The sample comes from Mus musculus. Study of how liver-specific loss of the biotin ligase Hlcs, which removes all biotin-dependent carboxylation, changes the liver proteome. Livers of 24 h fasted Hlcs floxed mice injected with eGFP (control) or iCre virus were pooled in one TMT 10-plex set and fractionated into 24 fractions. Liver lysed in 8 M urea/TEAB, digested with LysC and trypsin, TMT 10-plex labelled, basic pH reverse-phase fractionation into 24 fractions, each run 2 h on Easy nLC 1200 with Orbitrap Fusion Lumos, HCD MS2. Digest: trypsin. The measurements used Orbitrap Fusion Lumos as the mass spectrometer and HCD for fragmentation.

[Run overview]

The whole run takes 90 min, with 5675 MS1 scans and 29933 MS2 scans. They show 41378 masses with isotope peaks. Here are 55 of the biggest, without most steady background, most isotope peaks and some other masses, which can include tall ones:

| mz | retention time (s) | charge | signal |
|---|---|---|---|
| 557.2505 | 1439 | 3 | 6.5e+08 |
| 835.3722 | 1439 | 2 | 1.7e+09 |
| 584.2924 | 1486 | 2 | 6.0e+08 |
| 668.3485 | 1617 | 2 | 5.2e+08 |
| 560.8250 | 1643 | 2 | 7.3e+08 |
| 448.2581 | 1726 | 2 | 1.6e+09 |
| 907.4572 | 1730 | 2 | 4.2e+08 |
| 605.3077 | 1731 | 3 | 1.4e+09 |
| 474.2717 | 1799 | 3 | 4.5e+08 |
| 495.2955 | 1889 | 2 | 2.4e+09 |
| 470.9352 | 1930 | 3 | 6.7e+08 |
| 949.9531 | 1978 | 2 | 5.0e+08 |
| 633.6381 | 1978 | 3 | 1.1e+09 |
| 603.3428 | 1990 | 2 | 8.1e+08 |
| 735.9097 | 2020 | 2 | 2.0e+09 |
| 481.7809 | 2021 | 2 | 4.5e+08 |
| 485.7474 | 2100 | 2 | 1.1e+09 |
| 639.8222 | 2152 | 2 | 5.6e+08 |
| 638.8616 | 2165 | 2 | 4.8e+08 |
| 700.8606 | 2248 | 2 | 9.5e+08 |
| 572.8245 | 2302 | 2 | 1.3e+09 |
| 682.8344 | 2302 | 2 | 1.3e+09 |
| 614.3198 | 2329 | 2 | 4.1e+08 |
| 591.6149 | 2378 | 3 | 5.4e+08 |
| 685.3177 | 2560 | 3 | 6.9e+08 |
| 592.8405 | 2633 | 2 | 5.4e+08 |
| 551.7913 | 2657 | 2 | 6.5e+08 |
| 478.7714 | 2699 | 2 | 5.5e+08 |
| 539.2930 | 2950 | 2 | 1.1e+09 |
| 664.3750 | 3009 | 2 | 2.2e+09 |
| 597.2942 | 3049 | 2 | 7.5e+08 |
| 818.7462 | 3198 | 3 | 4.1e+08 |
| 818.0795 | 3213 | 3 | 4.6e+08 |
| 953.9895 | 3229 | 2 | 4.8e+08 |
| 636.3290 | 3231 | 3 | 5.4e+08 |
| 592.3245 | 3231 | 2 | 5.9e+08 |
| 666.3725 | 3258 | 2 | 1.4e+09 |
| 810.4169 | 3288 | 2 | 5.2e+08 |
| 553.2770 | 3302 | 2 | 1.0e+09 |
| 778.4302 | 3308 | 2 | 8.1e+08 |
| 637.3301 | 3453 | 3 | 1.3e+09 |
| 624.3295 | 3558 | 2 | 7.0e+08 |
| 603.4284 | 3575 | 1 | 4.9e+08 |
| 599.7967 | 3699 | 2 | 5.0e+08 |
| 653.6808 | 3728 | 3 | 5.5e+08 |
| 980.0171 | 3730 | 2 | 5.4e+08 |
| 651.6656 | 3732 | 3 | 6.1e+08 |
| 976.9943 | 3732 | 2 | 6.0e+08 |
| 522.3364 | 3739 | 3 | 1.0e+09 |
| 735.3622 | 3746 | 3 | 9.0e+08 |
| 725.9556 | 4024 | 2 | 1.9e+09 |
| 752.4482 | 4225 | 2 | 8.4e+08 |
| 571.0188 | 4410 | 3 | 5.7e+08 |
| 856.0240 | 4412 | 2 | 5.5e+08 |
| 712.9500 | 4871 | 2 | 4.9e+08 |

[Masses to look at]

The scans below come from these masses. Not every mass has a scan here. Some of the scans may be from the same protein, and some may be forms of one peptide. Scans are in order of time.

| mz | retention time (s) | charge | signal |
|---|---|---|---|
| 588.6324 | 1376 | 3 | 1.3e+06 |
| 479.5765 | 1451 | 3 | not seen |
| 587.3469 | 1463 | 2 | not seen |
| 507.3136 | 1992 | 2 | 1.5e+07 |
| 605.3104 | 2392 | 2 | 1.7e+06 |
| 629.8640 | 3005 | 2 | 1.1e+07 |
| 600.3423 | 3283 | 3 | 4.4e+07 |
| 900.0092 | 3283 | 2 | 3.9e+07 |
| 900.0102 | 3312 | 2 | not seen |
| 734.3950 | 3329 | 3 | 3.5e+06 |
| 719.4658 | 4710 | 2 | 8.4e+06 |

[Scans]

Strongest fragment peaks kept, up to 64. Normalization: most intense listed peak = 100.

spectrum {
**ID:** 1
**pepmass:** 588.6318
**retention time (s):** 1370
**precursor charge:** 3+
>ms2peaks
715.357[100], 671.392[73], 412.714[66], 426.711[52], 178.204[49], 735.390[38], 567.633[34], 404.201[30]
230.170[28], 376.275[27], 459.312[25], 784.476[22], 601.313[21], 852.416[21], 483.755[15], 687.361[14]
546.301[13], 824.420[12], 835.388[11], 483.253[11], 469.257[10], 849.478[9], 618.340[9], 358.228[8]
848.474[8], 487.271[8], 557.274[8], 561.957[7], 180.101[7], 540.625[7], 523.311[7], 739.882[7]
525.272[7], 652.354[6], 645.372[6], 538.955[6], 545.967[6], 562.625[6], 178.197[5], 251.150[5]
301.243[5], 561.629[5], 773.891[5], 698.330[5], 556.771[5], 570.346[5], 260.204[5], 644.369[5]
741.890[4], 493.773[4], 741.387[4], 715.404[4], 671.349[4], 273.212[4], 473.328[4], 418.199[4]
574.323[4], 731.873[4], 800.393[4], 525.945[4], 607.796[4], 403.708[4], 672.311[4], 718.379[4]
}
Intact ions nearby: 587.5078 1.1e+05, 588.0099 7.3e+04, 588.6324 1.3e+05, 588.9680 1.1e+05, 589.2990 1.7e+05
Proposed peptides:
- [TMT6plex]-QENNHLM[Oxidation]EM[Oxidation]K[TMT6plex] - 99%
Matched peaks:
230.170 intact tag
358.228 b_1
376.275 y_1
418.199 b_5-NH3^2
426.711 b_5^2
459.312 y_2-CH4SO
469.257 b_2-H2O
483.253 b_6^2
487.271 b_2
523.311 y_2
525.272 y_6^2
556.771 b_7^2
601.313 b_3
652.354 y_3
687.361 a_4
698.330 b_4-NH3
715.357 b_4
735.390 y_4-CH4SO
824.420 a_5
835.388 b_5-NH3
848.474 y_5-CH4SO
852.416 b_5

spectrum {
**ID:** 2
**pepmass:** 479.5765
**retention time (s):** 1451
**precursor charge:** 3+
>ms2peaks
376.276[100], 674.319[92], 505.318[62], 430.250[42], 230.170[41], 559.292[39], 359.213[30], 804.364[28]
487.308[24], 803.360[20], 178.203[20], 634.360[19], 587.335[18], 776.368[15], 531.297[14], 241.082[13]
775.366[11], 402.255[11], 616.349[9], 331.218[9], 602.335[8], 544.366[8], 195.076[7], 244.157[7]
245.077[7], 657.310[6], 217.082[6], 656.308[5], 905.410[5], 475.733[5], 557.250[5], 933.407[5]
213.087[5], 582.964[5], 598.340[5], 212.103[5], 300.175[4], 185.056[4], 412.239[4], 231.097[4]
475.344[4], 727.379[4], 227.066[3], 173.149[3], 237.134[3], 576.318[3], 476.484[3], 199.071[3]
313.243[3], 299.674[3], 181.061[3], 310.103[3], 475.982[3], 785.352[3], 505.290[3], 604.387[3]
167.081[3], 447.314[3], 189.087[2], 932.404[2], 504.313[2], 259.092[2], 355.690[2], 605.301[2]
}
Proposed peptides:
- [TMT6plex]-EAEDEEEK[TMT6plex] - 99%
Matched peaks:
217.082 internal-ED-CO
227.066 internal-ED-H2O
230.170 intact tag
231.097 internal-EE-CO
241.082 internal-EE-H2O
244.157 y_2-H2O^2
245.077 internal-ED
259.092 internal-EE
331.218 a_1
359.213 b_1
376.276 y_1
402.255 a_2
412.239 b_2-H2O
430.250 b_2
487.308 y_2-H2O
505.318 y_2
531.297 a_3
559.292 b_3
616.349 y_3-H2O
634.360 y_3
656.308 b_4-H2O
674.319 b_4
775.366 a_5
785.352 b_5-H2O
803.360 b_5
932.404 b_6

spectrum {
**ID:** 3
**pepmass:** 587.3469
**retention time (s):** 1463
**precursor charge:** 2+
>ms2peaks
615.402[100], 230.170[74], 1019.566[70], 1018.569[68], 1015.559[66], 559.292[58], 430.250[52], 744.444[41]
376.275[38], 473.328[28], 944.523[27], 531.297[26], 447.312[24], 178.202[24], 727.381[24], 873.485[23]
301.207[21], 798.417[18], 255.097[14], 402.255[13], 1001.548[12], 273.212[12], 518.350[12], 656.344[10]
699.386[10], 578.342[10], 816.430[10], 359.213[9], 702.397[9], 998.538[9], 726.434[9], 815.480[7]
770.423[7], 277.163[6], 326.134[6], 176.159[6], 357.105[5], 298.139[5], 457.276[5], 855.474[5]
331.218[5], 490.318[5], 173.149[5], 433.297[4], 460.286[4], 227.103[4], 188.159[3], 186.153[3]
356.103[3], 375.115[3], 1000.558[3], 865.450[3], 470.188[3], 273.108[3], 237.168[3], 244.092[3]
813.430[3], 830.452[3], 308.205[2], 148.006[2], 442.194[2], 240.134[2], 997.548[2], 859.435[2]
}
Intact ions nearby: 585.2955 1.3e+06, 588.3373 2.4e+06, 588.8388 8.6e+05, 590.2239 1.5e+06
Proposed peptides:
- [TMT6plex]-AEEPAAK[TMT6plex] - 99%
Matched peaks:
227.103 internal-EP
230.170 intact tag
240.134 internal-PAA
273.212 a_1
298.139 internal-EPA
301.207 b_1
308.205 y_4^2
376.275 y_1
402.255 a_2
430.250 b_2
447.312 y_2
518.350 y_3
531.297 a_3
559.292 b_3
578.342 precursor-H2O^2
615.402 y_4
656.344 b_4
699.386 a_5
726.434 y_5-H2O
727.381 b_5
744.444 y_5
770.423 a_6
798.417 b_6
855.474 y_6-H2O
873.485 y_6

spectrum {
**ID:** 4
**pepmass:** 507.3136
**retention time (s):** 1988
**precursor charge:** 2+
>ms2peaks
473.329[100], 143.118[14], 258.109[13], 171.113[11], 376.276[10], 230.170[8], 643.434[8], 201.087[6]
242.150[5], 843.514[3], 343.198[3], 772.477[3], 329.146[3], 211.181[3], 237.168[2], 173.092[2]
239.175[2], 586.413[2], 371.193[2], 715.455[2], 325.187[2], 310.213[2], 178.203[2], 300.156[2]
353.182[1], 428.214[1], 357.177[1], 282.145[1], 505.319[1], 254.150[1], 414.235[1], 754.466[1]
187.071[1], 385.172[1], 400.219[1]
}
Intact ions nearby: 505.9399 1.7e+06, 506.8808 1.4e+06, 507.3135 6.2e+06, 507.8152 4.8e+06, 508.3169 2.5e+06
Proposed peptides:
- AVAEGIPK[TMT6plex] - 99%
Matched peaks:
143.118 a_2
171.113 b_2
173.092 internal-AE-CO
187.071 internal-EG
201.087 internal-AE
230.170 intact tag
242.150 b_3
258.109 internal-AEG
282.145 internal-VAE-H2O
300.156 internal-VAE
343.198 a_4
353.182 b_4-H2O
357.177 internal-VAEG
371.193 b_4
376.276 y_1
400.219 a_5
428.214 b_5
473.329 y_2
586.413 y_3
643.434 y_4
754.466 y_5-H2O
772.477 y_5
843.514 y_6

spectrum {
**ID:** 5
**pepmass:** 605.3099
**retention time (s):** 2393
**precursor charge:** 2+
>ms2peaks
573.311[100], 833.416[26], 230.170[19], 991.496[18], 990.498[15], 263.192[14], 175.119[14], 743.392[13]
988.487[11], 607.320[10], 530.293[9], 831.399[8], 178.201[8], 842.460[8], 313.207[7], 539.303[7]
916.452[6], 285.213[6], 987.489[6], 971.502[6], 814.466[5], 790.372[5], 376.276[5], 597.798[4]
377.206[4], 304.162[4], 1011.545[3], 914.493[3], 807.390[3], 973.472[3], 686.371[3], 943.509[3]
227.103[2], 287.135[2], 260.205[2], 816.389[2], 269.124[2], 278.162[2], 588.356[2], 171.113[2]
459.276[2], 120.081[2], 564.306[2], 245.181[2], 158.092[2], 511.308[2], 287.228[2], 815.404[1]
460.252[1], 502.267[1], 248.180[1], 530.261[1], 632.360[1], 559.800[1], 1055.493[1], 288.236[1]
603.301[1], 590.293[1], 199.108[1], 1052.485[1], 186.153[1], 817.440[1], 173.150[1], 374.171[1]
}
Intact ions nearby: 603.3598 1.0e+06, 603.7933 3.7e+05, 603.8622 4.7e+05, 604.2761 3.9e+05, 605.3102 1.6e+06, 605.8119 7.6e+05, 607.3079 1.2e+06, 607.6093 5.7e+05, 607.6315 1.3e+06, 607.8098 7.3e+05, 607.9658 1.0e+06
Proposed peptides:
- [TMT6plex]-M[Oxidation]PEFGVER - 99%
Matched peaks:
120.081 imm(F)
158.092 y_1-NH3
175.119 y_1
230.170 intact tag
287.135 y_2-NH3
304.162 y_2
377.206 b_1
460.252 y_4
539.303 b_3-CH4SO
573.311 precursor-CH4SO^2
590.293 y_5-NH3
603.301 b_3
607.320 y_5
686.371 b_4-CH4SO
743.392 b_5-CH4SO
807.390 b_5
815.404 y_7-H2O
816.389 y_7-NH3
833.416 y_7
842.460 b_6-CH4SO
971.502 b_7-CH4SO

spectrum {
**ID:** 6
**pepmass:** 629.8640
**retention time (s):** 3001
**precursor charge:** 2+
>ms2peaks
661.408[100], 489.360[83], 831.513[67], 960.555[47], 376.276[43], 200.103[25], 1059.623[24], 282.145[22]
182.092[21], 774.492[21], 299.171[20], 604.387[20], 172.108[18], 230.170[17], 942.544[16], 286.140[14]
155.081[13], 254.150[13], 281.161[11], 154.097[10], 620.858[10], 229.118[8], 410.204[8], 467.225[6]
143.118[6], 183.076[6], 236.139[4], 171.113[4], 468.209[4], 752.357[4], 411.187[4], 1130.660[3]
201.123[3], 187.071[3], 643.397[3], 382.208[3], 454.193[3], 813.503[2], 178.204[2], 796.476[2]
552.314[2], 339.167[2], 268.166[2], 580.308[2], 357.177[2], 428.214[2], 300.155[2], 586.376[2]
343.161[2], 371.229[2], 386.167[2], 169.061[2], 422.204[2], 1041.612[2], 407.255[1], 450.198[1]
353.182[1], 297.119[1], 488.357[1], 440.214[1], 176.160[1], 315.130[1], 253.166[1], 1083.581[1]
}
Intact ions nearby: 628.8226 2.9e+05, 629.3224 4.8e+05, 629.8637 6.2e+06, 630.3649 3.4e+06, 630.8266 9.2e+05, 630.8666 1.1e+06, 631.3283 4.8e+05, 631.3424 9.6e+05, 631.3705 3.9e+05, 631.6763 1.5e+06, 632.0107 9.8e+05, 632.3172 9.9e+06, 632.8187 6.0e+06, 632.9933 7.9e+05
Proposed peptides:
- QAVEGLGDLK[TMT6plex] - 99%
Matched peaks:
143.118 internal-AV-CO
169.061 internal-EG-H2O
171.113 internal-AV
172.108 a_2
182.092 b_2-H2O
183.076 b_2-NH3
187.071 internal-EG
200.103 b_2
201.123 internal-VE-CO
229.118 internal-VE
230.170 intact tag
281.161 b_3-H2O
282.145 b_3-NH3
286.140 internal-VEG
299.171 b_3
300.155 internal-AVE
343.161 internal-GLGD
357.177 internal-AVEG
376.276 y_1
407.255 y_6-H2O^2
410.204 b_4-H2O
411.187 b_4-NH3
428.214 b_4
467.225 b_5-H2O
468.209 b_5-NH3
489.360 y_2
580.308 b_6-H2O
586.376 y_3-H2O
604.387 y_3
620.858 precursor-H2O^2
643.397 y_4-H2O
661.408 y_4
752.357 b_8-H2O
774.492 y_5
813.503 y_6-H2O
831.513 y_6
942.544 y_7-H2O
960.555 y_7
1041.612 y_8-H2O
1059.623 y_8
1130.660 y_9

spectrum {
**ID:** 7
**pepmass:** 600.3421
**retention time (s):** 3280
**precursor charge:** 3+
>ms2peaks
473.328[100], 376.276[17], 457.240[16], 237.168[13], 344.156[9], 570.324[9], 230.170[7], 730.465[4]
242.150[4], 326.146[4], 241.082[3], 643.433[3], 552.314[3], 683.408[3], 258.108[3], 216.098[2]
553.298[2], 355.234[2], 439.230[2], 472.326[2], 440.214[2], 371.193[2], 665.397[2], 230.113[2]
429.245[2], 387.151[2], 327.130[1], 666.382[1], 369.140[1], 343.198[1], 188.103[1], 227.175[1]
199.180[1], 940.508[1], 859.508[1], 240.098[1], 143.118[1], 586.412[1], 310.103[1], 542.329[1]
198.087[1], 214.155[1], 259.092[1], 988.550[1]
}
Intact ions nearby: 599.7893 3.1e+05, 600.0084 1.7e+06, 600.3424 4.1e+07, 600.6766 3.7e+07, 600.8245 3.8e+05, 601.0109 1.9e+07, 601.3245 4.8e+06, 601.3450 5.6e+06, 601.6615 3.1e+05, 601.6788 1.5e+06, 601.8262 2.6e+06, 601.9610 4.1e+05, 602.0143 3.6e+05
Proposed peptides:
- NTQIIIQEESGIPK[TMT6plex] - 99%
Matched peaks:
188.103 a_2
198.087 b_2-H2O
199.180 internal-II-CO
214.155 internal-QI-CO
216.098 b_2
227.175 internal-II
230.113 internal-TQ
230.170 intact tag
237.168 y_2^2
240.098 internal-QE-H2O
241.082 internal-EE-H2O
242.150 internal-QI
258.108 internal-QE
259.092 internal-EE
326.146 b_3-H2O
327.130 b_3-NH3
343.198 internal-TQI
344.156 b_3
355.234 internal-QII
369.140 internal-QEE-H2O
371.193 internal-IQE
376.276 y_1
387.151 internal-QEE
429.245 a_4
439.230 b_4-H2O
440.214 b_4-NH3
457.240 b_4
473.328 y_2
542.329 a_5
552.314 b_5-H2O
553.298 b_5-NH3
570.324 b_5
586.412 y_3
643.433 y_4
665.397 b_6-H2O
666.382 b_6-NH3
683.408 b_6
730.465 y_5
859.508 y_6
940.508 b_8
988.550 y_7

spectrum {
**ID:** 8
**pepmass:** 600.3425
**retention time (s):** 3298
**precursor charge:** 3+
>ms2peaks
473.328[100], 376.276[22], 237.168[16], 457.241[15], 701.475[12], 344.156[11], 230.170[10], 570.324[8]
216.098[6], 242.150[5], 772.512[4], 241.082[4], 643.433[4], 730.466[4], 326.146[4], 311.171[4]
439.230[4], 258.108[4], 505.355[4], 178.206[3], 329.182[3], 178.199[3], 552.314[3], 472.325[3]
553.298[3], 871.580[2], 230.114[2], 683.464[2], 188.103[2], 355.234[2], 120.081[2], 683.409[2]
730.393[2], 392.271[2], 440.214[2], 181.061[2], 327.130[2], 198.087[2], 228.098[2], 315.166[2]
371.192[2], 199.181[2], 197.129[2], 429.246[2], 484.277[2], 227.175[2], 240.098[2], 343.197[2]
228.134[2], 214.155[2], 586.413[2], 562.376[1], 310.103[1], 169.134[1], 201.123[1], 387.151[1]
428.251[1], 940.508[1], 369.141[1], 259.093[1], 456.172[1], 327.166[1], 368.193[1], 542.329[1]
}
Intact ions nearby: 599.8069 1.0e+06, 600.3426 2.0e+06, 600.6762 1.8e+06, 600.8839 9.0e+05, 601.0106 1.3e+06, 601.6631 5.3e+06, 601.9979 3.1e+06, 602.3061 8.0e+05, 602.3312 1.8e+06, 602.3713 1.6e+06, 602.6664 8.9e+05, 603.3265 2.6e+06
The same precursor as scan 7 and at about the same time. Shared peaks include scan 7's b_6, b_8, y_1, y_2, y_2^2, y_3, y_4 and y_5.
Proposed peptides:
- NTQIIIQEESGIPK[TMT6plex] - 99%
Matched peaks:
188.103 a_2
198.087 b_2-H2O
199.181 internal-II-CO
214.155 internal-QI-CO
216.098 b_2
227.175 internal-II
230.114 internal-TQ
230.170 intact tag
237.168 y_2^2
240.098 internal-QE-H2O
241.082 internal-EE-H2O
242.150 internal-QI
258.108 internal-QE
259.093 internal-EE
326.146 b_3-H2O
327.130 b_3-NH3
343.197 internal-TQI
344.156 b_3
355.234 internal-QII
369.141 internal-QEE-H2O
371.192 internal-IQE
376.276 y_1
387.151 internal-QEE
429.246 a_4
439.230 b_4-H2O
440.214 b_4-NH3
457.241 b_4
473.328 y_2
484.277 internal-IIQE
542.329 a_5
552.314 b_5-H2O
553.298 b_5-NH3
570.324 b_5
586.413 y_3
643.433 y_4
683.409 b_6
730.466 y_5
940.508 b_8

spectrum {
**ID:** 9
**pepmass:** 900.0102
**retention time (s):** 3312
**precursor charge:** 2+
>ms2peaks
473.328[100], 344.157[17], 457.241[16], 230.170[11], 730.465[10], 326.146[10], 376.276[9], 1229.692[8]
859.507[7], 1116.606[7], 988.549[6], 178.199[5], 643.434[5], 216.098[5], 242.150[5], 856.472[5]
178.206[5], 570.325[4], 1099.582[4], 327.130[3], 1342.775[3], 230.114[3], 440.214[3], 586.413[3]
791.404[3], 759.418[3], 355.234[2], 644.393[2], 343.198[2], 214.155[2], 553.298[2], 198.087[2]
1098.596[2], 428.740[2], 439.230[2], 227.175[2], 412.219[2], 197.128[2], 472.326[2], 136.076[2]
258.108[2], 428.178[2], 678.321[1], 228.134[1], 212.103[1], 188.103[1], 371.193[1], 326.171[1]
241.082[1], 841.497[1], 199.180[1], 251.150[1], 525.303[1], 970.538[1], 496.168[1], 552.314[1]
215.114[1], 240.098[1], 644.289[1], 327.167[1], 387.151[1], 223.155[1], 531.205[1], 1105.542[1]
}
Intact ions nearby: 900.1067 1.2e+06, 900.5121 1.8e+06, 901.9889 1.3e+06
The same neutral mass as scan 8, at another charge and at about the same time. The peaks in common include scan 8's b_3, b_4, b_5, y_1, y_2, y_3, y_4 and y_5.
Proposed peptides:
- NTQIIIQEESGIPK[TMT6plex] - 99%
Matched peaks:
188.103 a_2
198.087 b_2-H2O
199.180 internal-II-CO
212.103 internal-TQ-H2O
214.155 internal-QI-CO
216.098 b_2
227.175 internal-II
230.114 internal-TQ
230.170 intact tag
240.098 internal-QE-H2O
242.150 internal-QI
258.108 internal-QE
326.146 b_3-H2O
327.130 b_3-NH3
343.198 internal-TQI
344.157 b_3
355.234 internal-QII
371.193 internal-IQE
376.276 y_1
387.151 internal-QEE
439.230 b_4-H2O
440.214 b_4-NH3
457.241 b_4
473.328 y_2
552.314 b_5-H2O
553.298 b_5-NH3
570.325 b_5
586.413 y_3
643.434 y_4
730.465 y_5
841.497 y_6-H2O
859.507 y_6
970.538 y_7-H2O
988.549 y_7
1098.596 y_8-H2O
1099.582 y_8-NH3
1116.606 y_8
1229.692 y_9
1342.775 y_10

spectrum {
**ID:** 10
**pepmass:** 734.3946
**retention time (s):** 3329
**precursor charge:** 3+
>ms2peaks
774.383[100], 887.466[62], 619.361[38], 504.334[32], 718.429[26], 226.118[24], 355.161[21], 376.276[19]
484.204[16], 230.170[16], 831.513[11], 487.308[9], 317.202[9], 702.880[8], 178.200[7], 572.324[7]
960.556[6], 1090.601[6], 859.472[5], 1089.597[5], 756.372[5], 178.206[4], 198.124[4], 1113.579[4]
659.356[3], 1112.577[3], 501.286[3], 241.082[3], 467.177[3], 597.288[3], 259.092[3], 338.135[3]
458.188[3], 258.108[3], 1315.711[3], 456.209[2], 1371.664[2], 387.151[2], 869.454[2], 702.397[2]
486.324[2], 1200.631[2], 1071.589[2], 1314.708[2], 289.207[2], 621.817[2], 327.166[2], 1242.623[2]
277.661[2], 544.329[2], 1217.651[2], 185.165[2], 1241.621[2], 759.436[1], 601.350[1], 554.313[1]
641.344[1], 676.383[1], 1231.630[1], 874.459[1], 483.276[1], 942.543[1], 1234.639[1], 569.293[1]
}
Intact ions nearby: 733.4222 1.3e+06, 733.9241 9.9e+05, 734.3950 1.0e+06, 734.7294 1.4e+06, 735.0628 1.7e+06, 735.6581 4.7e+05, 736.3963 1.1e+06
Proposed peptides:
- [TMT6plex]-SPSASDLPQEELVDQK[TMT6plex] - 99%
Matched peaks:
198.124 internal-PQ-CO
226.118 internal-PQ
230.170 intact tag
241.082 internal-EE-H2O
258.108 internal-QE
259.092 internal-EE
289.207 a_1
317.202 b_1
355.161 internal-PQE
376.276 y_1
387.151 internal-QEE
458.188 internal-PSASD
483.276 b_3-H2O
484.204 internal-PQEE
486.324 y_2-H2O
487.308 y_2-NH3
501.286 b_3
504.334 y_2
544.329 a_4
554.313 b_4-H2O
572.324 b_4
597.288 internal-PQEEL
601.350 y_3-H2O
619.361 y_3
641.344 b_5-H2O
659.356 b_5
718.429 y_4
756.372 b_6-H2O
774.383 b_6
831.513 y_5
859.472 a_7
869.454 b_7-H2O
887.466 b_7
942.543 y_6-H2O
960.556 y_6
1071.589 y_7-H2O
1089.597 y_7
1090.601 y_7 isotope
1112.577 b_9
1113.579 b_9 isotope
1200.631 y_8-NH3
1217.651 y_8
1241.621 b_10
1242.623 b_10 isotope
1314.708 y_9
1315.711 y_9 isotope

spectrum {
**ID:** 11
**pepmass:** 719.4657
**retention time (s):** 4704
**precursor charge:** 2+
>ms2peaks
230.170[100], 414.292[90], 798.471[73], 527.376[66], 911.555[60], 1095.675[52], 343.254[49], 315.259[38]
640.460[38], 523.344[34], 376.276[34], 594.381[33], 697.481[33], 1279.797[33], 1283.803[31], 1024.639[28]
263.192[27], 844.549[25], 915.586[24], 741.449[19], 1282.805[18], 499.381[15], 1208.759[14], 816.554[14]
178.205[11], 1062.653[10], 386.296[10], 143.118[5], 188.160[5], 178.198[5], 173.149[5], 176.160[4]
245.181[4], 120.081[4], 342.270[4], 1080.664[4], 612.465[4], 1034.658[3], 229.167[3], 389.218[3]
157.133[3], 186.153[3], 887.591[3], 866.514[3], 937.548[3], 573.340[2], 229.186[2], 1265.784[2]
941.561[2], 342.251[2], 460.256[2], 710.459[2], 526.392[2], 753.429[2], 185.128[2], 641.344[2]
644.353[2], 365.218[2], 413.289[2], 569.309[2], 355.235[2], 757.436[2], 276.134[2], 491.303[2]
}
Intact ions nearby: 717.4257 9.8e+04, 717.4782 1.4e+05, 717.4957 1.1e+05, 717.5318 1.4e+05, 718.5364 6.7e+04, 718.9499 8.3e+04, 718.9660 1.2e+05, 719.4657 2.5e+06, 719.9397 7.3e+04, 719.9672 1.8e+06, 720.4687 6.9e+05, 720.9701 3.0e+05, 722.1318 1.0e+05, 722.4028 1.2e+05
Proposed peptides:
- [TMT6plex]-IAILGFAFK[TMT6plex] - 99%
Matched peaks:
120.081 imm(F)
157.133 internal-AI-CO
185.128 internal-AI
230.170 intact tag
276.134 internal-GFA
315.259 a_1
343.254 b_1
355.235 internal-AILG
376.276 y_1
386.296 a_2
389.218 internal-LGFA
414.292 b_2
499.381 a_3
523.344 y_2
527.376 b_3
594.381 y_3
612.465 a_4
640.460 b_4
697.481 b_5
710.459 precursor-H2O^2
741.449 y_4
798.471 y_5
816.554 a_6
844.549 b_6
887.591 a_7
911.555 y_6
915.586 b_7
1024.639 y_7
1034.658 a_8
1062.653 b_8
1095.675 y_8

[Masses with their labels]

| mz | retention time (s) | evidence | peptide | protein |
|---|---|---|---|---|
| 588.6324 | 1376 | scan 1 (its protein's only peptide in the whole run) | [TMT6plex]-QENNHLM[Oxidation]EM[Oxidation]K[TMT6plex] | Rock2 (rests on one peptide) |
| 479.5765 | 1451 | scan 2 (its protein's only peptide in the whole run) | [TMT6plex]-EAEDEEEK[TMT6plex] | Taco1 (rests on one peptide) |
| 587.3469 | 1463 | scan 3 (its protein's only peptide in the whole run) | [TMT6plex]-AEEPAAK[TMT6plex] | Trmt6 (rests on one peptide) |
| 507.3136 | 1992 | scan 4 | AVAEGIPK[TMT6plex] | Mmut |
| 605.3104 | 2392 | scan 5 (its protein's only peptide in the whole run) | [TMT6plex]-M[Oxidation]PEFGVER | Ecsit (rests on one peptide) |
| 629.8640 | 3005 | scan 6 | QAVEGLGDLK[TMT6plex] | Hars1 |
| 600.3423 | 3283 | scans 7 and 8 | NTQIIIQEESGIPK[TMT6plex] | Mmut |
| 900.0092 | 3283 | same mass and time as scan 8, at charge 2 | NTQIIIQEESGIPK[TMT6plex] | Mmut |
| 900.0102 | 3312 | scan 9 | NTQIIIQEESGIPK[TMT6plex] | Mmut |
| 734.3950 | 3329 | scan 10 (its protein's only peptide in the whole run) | [TMT6plex]-SPSASDLPQEELVDQK[TMT6plex] | Cfi (rests on one peptide) |
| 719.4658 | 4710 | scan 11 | [TMT6plex]-IAILGFAFK[TMT6plex] | Ugdh |

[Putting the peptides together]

- Scans 4, 7, 8 and 9: 2 peptides of Methylmalonyl-CoA mutase, mitochondrial (Mmut, P16332). These scans cover residues 405-418 and 456-463 of its 748 residues.